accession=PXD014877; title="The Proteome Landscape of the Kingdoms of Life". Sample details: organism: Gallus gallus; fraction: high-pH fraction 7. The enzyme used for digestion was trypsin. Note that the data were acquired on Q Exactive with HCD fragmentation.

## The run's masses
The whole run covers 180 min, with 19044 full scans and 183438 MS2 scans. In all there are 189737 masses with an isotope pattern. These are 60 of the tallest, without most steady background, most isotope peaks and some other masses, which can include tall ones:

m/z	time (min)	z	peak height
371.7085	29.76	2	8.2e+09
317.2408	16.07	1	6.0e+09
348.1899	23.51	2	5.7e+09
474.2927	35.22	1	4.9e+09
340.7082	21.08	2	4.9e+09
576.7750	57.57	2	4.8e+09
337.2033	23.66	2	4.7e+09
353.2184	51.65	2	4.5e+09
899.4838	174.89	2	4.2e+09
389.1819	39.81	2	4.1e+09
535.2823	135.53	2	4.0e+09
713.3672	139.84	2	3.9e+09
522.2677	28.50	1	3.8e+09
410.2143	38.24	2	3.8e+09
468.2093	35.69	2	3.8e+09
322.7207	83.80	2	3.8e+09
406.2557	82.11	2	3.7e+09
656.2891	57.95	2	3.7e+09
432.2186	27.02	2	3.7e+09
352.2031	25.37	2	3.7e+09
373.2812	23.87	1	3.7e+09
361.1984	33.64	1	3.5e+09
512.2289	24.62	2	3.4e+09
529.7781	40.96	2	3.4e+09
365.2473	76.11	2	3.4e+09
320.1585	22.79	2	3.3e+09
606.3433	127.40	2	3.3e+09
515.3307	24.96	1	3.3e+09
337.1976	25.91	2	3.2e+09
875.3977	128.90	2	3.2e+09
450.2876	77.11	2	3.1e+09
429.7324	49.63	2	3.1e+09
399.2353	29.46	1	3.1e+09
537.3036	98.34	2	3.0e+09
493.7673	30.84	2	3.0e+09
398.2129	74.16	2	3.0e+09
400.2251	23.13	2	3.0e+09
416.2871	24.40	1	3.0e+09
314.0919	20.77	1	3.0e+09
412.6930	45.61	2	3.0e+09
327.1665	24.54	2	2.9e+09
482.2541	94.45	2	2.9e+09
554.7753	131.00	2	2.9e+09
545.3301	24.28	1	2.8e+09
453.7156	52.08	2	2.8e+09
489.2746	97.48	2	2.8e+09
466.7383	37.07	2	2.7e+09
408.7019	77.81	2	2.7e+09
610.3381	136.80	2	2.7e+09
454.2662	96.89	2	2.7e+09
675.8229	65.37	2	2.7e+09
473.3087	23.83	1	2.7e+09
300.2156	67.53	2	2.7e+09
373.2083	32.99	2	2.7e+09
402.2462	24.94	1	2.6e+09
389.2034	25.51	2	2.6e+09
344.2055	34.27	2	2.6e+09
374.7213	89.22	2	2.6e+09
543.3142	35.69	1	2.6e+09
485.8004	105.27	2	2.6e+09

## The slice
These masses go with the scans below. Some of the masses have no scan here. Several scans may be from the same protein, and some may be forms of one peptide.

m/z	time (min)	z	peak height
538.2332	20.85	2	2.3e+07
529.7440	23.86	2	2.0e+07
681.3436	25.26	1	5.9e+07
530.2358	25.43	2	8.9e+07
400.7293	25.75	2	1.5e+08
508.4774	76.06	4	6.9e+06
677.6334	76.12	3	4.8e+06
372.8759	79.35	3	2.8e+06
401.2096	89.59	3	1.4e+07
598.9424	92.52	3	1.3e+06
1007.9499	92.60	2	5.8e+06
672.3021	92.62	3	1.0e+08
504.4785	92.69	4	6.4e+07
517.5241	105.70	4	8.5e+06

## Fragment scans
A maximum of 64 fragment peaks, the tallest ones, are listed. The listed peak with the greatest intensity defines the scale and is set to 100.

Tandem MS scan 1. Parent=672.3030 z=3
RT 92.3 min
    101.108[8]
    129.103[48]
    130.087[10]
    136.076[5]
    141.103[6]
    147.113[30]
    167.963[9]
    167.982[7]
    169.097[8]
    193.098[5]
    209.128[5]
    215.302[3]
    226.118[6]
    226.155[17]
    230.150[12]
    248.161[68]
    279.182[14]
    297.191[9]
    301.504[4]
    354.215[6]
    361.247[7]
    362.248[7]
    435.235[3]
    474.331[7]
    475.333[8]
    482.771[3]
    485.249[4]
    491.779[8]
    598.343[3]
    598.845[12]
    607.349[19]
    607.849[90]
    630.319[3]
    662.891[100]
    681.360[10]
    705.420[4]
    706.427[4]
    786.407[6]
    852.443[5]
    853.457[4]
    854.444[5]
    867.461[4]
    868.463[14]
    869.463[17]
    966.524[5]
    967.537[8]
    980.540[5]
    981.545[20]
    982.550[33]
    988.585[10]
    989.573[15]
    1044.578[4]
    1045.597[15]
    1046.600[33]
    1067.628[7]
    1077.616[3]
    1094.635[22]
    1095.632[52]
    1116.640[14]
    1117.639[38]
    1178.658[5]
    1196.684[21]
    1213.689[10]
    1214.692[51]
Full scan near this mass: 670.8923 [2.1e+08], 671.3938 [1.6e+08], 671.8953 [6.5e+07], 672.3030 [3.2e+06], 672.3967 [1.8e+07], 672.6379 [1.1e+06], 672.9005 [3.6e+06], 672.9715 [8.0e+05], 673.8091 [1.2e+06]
ID: GYPHLC[+57.0215]SIC[+57.0215]DMPVHSNK - 0.60
Fragment ions: y1 = 147.113, y4 = 485.249, y6 = 681.360, y1-H2O = 129.103, y1-NH3 = 130.087, a2 = 193.098, imm. K = 101.108, imm. Y = 136.076
Likely also present: KPAGPSVTELITK, 2+, precursor 670.89. Ions: b2 = 226.155, y2 = 248.161, b3 = 297.191, b4 = 354.215, y3 = 361.247, y4 = 474.331, b9 = 867.461, b10 = 980.540

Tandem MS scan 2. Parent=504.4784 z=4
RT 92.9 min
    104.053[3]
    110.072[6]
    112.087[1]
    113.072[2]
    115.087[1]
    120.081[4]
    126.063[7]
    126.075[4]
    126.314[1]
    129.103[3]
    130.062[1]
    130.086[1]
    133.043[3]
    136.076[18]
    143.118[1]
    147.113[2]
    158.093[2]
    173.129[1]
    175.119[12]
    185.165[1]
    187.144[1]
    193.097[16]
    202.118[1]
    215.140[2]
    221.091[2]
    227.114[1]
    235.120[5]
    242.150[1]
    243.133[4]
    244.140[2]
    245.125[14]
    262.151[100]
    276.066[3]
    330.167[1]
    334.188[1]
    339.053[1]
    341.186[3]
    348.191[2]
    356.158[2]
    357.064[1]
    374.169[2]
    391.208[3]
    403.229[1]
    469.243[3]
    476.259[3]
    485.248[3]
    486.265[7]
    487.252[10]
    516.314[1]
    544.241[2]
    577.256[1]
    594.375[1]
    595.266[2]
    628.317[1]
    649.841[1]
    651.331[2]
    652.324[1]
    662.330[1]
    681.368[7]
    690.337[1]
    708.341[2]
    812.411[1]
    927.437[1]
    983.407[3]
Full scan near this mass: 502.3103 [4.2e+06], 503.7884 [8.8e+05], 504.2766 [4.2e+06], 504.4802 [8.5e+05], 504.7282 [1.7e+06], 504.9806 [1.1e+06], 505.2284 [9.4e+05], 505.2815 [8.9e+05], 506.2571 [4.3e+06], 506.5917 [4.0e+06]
ID: GYPHLC[+57.0215]SIC[+57.0215]DMPVHSNK - 0.99
Fragment ions: y1 = 147.113, y3 = 348.191, y4 = 485.248, y6 = 681.368, y6 2+ = 341.186, y7 = 812.411, y8 = 927.437, y9 2+ = 544.241, b2 = 221.091, y1-H2O = 129.103, y1-NH3 = 130.086, a2 = 193.097, PVH internal = 334.188, PHLC[+57.0215]S internal = 595.266, imm. M = 104.053, imm. H = 110.072, imm. C(cam) = 133.043, imm. Y = 136.076

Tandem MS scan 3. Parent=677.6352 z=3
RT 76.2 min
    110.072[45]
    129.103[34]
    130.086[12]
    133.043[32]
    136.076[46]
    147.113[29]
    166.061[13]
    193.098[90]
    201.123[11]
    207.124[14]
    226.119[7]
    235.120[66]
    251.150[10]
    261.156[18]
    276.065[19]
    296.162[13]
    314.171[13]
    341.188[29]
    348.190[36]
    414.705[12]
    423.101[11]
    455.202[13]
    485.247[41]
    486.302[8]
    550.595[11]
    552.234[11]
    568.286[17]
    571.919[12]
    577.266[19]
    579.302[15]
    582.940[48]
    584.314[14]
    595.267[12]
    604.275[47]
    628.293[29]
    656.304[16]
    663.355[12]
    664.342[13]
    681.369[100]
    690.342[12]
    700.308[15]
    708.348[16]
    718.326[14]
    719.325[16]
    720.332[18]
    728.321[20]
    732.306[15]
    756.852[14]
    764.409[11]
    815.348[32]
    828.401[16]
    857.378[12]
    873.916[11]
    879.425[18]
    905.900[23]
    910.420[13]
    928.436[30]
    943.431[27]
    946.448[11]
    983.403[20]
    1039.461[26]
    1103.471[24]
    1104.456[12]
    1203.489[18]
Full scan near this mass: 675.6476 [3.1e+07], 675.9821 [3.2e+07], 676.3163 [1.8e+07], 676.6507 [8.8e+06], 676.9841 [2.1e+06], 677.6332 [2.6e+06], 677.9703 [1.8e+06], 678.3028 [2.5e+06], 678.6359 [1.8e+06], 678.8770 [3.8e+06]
Relative to scan 2, this peptide measures about 16.00 Da heavier. Shared peaks include scan 2's y1, y3, y4, y6 and y6 2+. Moved by the same mass, divided by the ion's charge: that scan's y7 to 828.401, y8 to 943.431, y9 2+ to 552.234.
ID: GYPHLC[+57.0215]SIC[+57.0215]DM[+15.9949]PVHSNK - 0.99
Fragment ions: y1 = 147.113, y2 = 261.156, y3 = 348.190, y4 = 485.247, y5 = 584.314, y6 = 681.369, y6 2+ = 341.188, y7 = 828.401, y7 2+ = 414.705, y8 = 943.431, y9 = 1103.471, y9 2+ = 552.234, y12 2+ = 732.306, y14 2+ = 857.378, y14 3+ = 571.919, y15 2+ = 905.900, y15 3+ = 604.275, b4 = 455.202, b5 = 568.286, b6 = 728.321, b7 = 815.348, b8 = 928.436, b10 = 1203.489, y1-H2O = 129.103, y1-NH3 = 130.086, y6-H2O = 663.355, y6-NH3 = 664.342, y7-CH4SO = 764.409, y9-CH4SO = 1039.461, y12-CH4SO 2+ = 700.308, b8-H2O = 910.420, a2 = 193.098, precursor-CH4SO 3+ = 656.304, SI internal = 201.123, PH-CO internal = 207.124, PH internal = 235.120, HL internal = 251.150, C[+57.0215]D internal = 276.065, C[+57.0215]DM[+15.9949] internal = 423.101, PHLC[+57.0215]S internal = 595.267, PHLC[+57.0215]SI internal = 708.348, imm. H = 110.072, imm. C(cam) = 133.043, imm. Y = 136.076

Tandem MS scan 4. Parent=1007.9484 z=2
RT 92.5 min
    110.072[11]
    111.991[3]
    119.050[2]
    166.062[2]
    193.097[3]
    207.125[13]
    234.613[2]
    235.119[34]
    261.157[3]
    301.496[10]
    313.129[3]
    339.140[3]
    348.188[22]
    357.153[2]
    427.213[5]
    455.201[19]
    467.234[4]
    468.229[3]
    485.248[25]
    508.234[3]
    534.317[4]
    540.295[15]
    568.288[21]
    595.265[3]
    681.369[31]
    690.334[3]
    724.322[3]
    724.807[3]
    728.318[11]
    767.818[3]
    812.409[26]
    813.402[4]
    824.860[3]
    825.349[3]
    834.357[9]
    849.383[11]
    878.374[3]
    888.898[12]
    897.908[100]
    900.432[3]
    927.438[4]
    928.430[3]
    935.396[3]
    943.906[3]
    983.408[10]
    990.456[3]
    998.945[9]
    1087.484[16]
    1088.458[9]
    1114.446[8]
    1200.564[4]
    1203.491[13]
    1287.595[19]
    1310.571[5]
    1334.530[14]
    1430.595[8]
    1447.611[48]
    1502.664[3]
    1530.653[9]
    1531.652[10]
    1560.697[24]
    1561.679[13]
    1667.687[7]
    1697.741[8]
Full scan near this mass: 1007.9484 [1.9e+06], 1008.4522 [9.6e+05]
The same neutral mass as scan 2, in a different charge state and at about the same time. Shared peaks include that scan's y3, y4, y6, y7 and y8.
ID: GYPHLC[+57.0215]SIC[+57.0215]DMPVHSNK - 0.99
Fragment ions: y2 = 261.157, y3 = 348.188, y4 = 485.248, y6 = 681.369, y7 = 812.409, y8 = 927.438, y10 = 1200.564, y11 = 1287.595, y12 = 1447.611, y13 = 1560.697, y14 = 1697.741, y14 2+ = 849.383, y15 2+ = 897.908, b4 = 455.201, b5 = 568.288, b6 = 728.318, b8 = 928.430, b9 = 1088.458, b10 = 1203.491, b11 = 1334.530, b13 = 1530.653, b14 = 1667.687, b14 2+ = 834.357, y4-H2O = 467.234, y12-NH3 = 1430.595, y15-H2O 2+ = 888.898, b14-H2O 2+ = 825.349, a2 = 193.097, a5 = 540.295, a13 = 1502.664, precursor-H2O 2+ = 998.945, PH-CO internal = 207.125, PH internal = 235.119, HSN internal = 339.140, PHLC[+57.0215] internal = 508.234, PHLC[+57.0215]S internal = 595.265, imm. H = 110.072, b13 13C = 1531.652

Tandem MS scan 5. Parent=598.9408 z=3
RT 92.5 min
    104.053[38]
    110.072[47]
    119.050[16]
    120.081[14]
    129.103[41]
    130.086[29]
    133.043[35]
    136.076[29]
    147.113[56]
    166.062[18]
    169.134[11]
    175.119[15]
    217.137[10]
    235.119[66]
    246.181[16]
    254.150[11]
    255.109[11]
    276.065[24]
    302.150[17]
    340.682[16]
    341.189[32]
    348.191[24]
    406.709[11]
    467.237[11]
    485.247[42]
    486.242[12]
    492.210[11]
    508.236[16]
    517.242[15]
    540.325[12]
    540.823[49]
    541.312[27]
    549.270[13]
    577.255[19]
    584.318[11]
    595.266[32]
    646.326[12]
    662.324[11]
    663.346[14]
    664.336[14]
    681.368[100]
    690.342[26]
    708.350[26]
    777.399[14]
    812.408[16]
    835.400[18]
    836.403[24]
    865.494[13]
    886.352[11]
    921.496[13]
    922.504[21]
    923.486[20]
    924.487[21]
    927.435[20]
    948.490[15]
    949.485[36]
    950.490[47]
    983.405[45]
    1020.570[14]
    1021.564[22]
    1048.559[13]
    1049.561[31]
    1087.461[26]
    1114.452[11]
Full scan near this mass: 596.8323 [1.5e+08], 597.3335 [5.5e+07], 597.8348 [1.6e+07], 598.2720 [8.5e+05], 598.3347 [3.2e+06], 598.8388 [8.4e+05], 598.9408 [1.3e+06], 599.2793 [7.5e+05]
Relative to scan 4, this peptide measures about 220.08 Da lighter. The peaks in common include that scan's y3, y4, y6, y7 and y8. Shifted by that mass: scan 4's b4 to 235.119 (b2 here), b6 to 508.236 (b4 here), b8 to 708.350 (b6 here), b10 to 983.405 (b8 here), b11 to 1114.452 (b9 here).
ID: PHLC[+57.0215]SIC[+57.0215]DMPVHSNK - 0.99
Fragment ions: y1 = 147.113, y3 = 348.191, y4 = 485.247, y5 = 584.318, y6 = 681.368, y6 2+ = 341.189, y7 = 812.408, y7 2+ = 406.709, y8 = 927.435, y9 = 1087.461, b2 = 235.119, b4 = 508.236, b5 = 595.266, b6 = 708.350, b8 = 983.405, b8 2+ = 492.210, b9 = 1114.452, y1-H2O = 129.103, y1-NH3 = 130.086, y4-H2O = 467.237, y6-NH3 = 664.336, b5-H2O = 577.255, b6-H2O = 690.342, C[+57.0215]D internal = 276.065, imm. M = 104.053, imm. H = 110.072, imm. C(cam) = 133.043

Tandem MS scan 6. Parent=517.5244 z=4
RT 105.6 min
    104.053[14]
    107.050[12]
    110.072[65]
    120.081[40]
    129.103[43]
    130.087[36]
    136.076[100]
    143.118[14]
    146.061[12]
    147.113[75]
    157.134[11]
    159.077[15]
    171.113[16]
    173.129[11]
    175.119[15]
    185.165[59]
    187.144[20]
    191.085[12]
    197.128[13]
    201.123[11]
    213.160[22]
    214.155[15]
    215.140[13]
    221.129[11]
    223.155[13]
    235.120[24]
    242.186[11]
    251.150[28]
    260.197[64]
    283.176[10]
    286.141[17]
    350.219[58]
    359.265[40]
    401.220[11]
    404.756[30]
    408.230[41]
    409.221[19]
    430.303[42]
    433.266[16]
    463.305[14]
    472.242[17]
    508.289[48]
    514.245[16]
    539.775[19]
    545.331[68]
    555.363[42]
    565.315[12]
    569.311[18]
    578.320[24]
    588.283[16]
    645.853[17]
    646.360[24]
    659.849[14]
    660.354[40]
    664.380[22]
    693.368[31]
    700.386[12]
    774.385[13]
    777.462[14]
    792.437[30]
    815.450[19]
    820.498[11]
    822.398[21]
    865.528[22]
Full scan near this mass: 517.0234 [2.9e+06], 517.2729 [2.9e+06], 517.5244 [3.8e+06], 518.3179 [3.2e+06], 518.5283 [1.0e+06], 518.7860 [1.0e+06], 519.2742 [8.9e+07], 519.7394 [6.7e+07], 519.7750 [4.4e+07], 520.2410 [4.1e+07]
ID: VIHLSNLPHSGYSDN[+0.9840]AVLK isolated at M+2 - 0.90
Fragment ions: y1 = 147.113, y2 = 260.197, y3 = 359.265, y4 = 430.303, y5 = 545.331, y6 = 660.354, b2 = 213.160, b3 = 350.219, b4 = 463.305, b6 = 664.380, b7 = 777.462, b11 2+ = 578.320, b12 2+ = 659.849, y1-H2O = 129.103, y1-NH3 = 130.087, y2-H2O = 242.186, b11-H2O 2+ = 569.311, a2 = 185.165, AV-CO internal = 143.118, AV internal = 171.113, LS-CO internal = 173.129, LS internal = 201.123, IH-CO internal = 223.155, PH internal = 235.120, IH internal = 251.150, N[+0.9840]AV internal = 286.141, imm. H = 110.072, imm. Y = 136.076

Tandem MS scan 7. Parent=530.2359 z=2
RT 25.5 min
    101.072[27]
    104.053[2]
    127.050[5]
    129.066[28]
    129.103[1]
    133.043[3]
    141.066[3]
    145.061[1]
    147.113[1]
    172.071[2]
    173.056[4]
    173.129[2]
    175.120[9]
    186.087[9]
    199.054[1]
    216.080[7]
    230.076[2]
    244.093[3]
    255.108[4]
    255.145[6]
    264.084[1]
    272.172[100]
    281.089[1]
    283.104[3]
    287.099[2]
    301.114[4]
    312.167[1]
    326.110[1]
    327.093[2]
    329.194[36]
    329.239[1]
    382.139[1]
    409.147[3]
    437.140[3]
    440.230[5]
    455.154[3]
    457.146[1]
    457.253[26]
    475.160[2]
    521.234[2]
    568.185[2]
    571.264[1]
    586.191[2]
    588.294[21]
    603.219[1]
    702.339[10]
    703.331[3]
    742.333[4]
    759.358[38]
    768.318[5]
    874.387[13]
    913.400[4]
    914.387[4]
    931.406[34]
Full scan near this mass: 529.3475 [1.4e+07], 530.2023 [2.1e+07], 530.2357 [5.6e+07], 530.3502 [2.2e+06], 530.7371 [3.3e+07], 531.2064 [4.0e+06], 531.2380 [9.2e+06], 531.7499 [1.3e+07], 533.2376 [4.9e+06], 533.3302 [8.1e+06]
ID: GAGN[+0.9840]GNMQGPR - 0.99
Fragment ions: y1 = 175.120, y2 = 272.172, y3 = 329.194, y4 = 457.253, y5 = 588.294, y6 = 702.339, y7 = 759.358, y8 = 874.387, y9 = 931.406, b2 = 129.066, b3 = 186.087, b4 = 301.114, b7 = 603.219, y2-NH3 = 255.145, y3-NH3 = 312.167, y4-NH3 = 440.230, y5-NH3 = 571.264, y7-NH3 = 742.333, y9-NH3 = 914.387, b4-H2O = 283.104, b6-NH3 = 455.154, b7-NH3 = 586.191, a2 = 101.072, precursor-H2O 2+ = 521.234, GN[+0.9840]-CO internal = 145.061, GN internal = 172.071, GN[+0.9840] internal = 173.056, GN[+0.9840]G internal = 230.076, AGN[+0.9840] internal = 244.093, N[+0.9840]GN internal = 287.099, imm. M = 104.053

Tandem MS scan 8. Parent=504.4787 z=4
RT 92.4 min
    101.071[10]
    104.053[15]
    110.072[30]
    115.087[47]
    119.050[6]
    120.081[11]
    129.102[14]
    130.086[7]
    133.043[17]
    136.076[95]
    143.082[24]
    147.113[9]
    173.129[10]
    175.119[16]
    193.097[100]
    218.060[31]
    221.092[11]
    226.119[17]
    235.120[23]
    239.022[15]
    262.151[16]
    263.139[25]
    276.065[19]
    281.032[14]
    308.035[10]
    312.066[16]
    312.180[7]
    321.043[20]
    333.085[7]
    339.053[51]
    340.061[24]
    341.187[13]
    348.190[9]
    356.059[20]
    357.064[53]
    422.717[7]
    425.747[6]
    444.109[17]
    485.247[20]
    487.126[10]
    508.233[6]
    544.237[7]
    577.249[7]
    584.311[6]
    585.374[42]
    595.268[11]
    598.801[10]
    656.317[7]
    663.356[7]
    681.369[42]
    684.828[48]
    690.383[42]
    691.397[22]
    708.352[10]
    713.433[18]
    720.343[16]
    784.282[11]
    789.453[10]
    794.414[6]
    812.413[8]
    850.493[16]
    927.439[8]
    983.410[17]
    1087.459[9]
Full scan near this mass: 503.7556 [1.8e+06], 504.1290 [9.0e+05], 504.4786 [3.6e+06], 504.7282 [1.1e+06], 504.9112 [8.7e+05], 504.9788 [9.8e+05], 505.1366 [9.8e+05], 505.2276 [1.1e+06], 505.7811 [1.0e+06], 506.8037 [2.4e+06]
The same precursor as scan 2. The peaks in common include that scan's y1, y3, y4, y6, y6 2+, y7, y8 and y9 2+.
ID: GYPHLC[+57.0215]SIC[+57.0215]DMPVHSNK - 0.99
Fragment ions: y1 = 147.113, y3 = 348.190, y4 = 485.247, y5 = 584.311, y6 = 681.369, y6 2+ = 341.187, y7 = 812.413, y8 = 927.439, y9 = 1087.459, y9 2+ = 544.237, b2 = 221.092, y1-H2O = 129.102, y1-NH3 = 130.086, y6-H2O = 663.356, a2 = 193.097, PHLC[+57.0215] internal = 508.233, PHLC[+57.0215]S internal = 595.268, PHLC[+57.0215]SI internal = 708.352, imm. M = 104.053, imm. H = 110.072, imm. C(cam) = 133.043, imm. Y = 136.076

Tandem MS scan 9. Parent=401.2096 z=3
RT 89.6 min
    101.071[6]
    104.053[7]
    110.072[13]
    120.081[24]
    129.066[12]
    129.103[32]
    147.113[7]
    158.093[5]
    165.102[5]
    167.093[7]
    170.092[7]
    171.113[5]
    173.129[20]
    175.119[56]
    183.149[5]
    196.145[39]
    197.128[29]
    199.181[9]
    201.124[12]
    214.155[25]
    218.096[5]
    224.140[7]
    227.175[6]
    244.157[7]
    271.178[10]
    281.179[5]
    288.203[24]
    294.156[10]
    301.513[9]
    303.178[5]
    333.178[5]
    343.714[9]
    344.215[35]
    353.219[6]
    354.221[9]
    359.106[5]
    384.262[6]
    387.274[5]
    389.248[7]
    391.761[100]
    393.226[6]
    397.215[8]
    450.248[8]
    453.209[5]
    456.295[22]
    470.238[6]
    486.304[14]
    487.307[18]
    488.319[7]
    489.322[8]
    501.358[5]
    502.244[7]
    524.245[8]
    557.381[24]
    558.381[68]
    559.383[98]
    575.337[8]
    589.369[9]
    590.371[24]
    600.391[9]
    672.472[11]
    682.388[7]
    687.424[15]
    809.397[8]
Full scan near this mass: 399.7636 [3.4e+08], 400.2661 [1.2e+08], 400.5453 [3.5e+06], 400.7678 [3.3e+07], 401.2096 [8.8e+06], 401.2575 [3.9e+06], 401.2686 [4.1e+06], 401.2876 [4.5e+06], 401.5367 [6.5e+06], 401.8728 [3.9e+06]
ID: VVH[+57.0215]IMDFQR - 0.40
Fragment ions: y1 = 175.119, y2 = 303.178, y3 = 450.248, y6 = 809.397, y7 2+ = 502.244, b3 = 393.226, y1-NH3 = 158.093, imm. Q = 101.071, imm. M = 104.053, imm. H = 110.072, imm. F = 120.081

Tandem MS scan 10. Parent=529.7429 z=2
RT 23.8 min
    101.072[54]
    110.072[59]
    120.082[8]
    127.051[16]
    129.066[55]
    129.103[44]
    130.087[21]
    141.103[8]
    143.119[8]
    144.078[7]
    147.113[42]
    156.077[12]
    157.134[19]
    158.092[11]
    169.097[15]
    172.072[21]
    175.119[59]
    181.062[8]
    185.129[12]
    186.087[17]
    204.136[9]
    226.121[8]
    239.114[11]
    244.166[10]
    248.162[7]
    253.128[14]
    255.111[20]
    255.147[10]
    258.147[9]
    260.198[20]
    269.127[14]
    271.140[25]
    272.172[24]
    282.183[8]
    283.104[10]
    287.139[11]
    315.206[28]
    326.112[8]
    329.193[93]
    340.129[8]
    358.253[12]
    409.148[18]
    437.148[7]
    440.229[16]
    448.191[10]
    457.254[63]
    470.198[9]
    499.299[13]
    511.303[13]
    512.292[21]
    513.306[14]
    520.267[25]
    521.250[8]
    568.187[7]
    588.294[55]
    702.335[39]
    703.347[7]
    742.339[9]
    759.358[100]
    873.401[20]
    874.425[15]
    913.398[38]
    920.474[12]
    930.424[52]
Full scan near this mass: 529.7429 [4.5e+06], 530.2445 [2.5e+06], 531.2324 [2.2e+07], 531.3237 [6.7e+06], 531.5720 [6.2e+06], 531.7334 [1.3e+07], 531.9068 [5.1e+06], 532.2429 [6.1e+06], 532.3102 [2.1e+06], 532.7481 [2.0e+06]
Relative to scan 7, this peptide measures about 0.99 Da lighter. The peaks in common include scan 7's b3, y1, y2, y3, y4, y5, y6 and y7. Moved by the same mass: scan 7's y8 to 873.401, y9 to 930.424.
ID: GAGNGNMQGPR - 0.99
Fragment ions: y1 = 175.119, y2 = 272.172, y3 = 329.193, y4 = 457.254, y5 = 588.294, y6 = 702.335, y7 = 759.358, y8 = 873.401, y9 = 930.424, b2 = 129.066, b3 = 186.087, y2-NH3 = 255.147, y4-NH3 = 440.229, y7-NH3 = 742.339, y9-NH3 = 913.398, b4-NH3 = 283.104, b5-NH3 = 340.129, a2 = 101.072, a3 = 158.092, GN-CO internal = 144.078, GN internal = 172.072

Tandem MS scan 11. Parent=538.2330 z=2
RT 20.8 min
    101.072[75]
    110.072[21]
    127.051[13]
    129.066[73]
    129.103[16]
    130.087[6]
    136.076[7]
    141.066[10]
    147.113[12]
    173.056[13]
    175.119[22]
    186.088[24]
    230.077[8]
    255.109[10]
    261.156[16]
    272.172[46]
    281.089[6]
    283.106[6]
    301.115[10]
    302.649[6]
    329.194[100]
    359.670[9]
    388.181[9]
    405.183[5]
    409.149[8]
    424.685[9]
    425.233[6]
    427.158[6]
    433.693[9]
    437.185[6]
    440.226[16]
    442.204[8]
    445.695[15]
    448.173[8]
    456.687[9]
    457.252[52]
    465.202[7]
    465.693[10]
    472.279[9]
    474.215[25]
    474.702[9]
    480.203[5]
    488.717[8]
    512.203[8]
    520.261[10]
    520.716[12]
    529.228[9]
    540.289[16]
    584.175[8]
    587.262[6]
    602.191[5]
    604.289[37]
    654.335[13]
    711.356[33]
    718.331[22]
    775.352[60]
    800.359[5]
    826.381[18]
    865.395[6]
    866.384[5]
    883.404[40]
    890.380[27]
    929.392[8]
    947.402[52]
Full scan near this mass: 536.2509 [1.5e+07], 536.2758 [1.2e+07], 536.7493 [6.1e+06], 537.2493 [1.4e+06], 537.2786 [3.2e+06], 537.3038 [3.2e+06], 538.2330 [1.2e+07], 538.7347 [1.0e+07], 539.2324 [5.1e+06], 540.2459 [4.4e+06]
Against scan 7, this peptide measures about 15.99 Da heavier. Recurring here: that scan's b2, b3, b4, y1, y2, y3 and y4. Shifted by that mass: that scan's y5 to 604.289, y6 to 718.331, y7 to 775.352, y8 to 890.380, y9 to 947.402.
ID: GAGN[+0.9840]GNM[+15.9949]QGPR - 0.99
Fragment ions: y1 = 175.119, y2 = 272.172, y3 = 329.194, y4 = 457.252, y5 = 604.289, y5 2+ = 302.649, y6 = 718.331, y6 2+ = 359.670, y7 = 775.352, y7 2+ = 388.181, y8 = 890.380, y8 2+ = 445.695, y9 = 947.402, b2 = 129.066, b3 = 186.088, b4 = 301.115, y4-NH3 = 440.226, y5-CH4SO = 540.289, y5-NH3 = 587.262, y6-CH4SO = 654.335, y7-CH4SO = 711.356, y8-CH4SO = 826.381, y8-NH3 2+ = 437.185, y9-CH4SO = 883.404, y9-NH3 2+ = 465.693, b4-H2O = 283.106, b7-NH3 = 602.191, a2 = 101.072, precursor-H2O 2+ = 529.228, GN[+0.9840] internal = 173.056, GN[+0.9840]G internal = 230.077

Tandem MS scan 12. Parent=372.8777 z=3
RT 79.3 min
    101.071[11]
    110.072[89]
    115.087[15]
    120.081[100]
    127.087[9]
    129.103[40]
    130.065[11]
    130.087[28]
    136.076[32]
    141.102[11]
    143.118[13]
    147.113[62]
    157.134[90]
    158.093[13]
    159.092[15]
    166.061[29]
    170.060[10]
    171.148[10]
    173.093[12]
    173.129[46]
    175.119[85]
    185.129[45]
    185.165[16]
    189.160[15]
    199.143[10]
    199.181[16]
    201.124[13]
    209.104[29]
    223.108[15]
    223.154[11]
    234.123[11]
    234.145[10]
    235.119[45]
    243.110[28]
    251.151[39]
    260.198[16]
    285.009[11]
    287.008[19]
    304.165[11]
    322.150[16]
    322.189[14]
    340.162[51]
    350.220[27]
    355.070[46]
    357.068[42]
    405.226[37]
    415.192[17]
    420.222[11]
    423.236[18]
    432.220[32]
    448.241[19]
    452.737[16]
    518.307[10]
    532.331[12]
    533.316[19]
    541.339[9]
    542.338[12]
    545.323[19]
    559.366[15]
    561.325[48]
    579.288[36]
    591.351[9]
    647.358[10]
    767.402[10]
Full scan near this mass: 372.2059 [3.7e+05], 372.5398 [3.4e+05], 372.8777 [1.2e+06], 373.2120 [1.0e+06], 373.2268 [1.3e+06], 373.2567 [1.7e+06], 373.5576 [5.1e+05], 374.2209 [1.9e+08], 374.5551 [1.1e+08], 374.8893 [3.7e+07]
ID: VIHLSNLPHS - 0.55
Fragment ions: y2 = 243.110, y3 = 340.162, y7 = 767.402, y8 2+ = 452.737, b3 = 350.220, y3-H2O = 322.150, b4-H2O 2+ = 223.154, b5-H2O = 532.331, b6-NH3 = 647.358, a2 = 185.165, imm. H = 110.072

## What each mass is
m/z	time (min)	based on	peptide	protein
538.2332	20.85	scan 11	GAGN[+0.9840]GNM[+15.9949]QGPR	MATR3
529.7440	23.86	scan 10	GAGNGNMQGPR	MATR3
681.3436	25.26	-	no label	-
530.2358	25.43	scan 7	GAGN[+0.9840]GNMQGPR	MATR3
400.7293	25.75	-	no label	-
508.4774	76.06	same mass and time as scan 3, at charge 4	GYPHLC[+57.0215]SIC[+57.0215]DM[+15.9949]PVHSNK	MATR3
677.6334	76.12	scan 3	GYPHLC[+57.0215]SIC[+57.0215]DM[+15.9949]PVHSNK	MATR3
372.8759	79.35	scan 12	VIHLSNLPHS (uncertain)	MATR3, if the peptide is right
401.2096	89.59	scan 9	VVH[+57.0215]IMDFQR (only a guess)	MATR3, if the peptide is right
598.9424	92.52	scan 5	PHLC[+57.0215]SIC[+57.0215]DMPVHSNK	MATR3
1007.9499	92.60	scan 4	GYPHLC[+57.0215]SIC[+57.0215]DMPVHSNK	MATR3
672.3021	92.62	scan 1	GYPHLC[+57.0215]SIC[+57.0215]DMPVHSNK (uncertain)	MATR3, if the peptide is right
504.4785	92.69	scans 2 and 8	GYPHLC[+57.0215]SIC[+57.0215]DMPVHSNK	MATR3
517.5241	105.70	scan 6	VIHLSNLPHSGYSDN[+0.9840]AVLK isolated at M+2	MATR3

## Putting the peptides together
- Scans 2, 3, 4, 5, 6, 7, 8, 10 and 11: 4 peptides of Matrin-3 (MATR3, A0A8V0XTL6). These scans cover residues 281-297, 367-377 and 488-506 of its 902 residues. Scans 1, 9 and 12 may belong here too.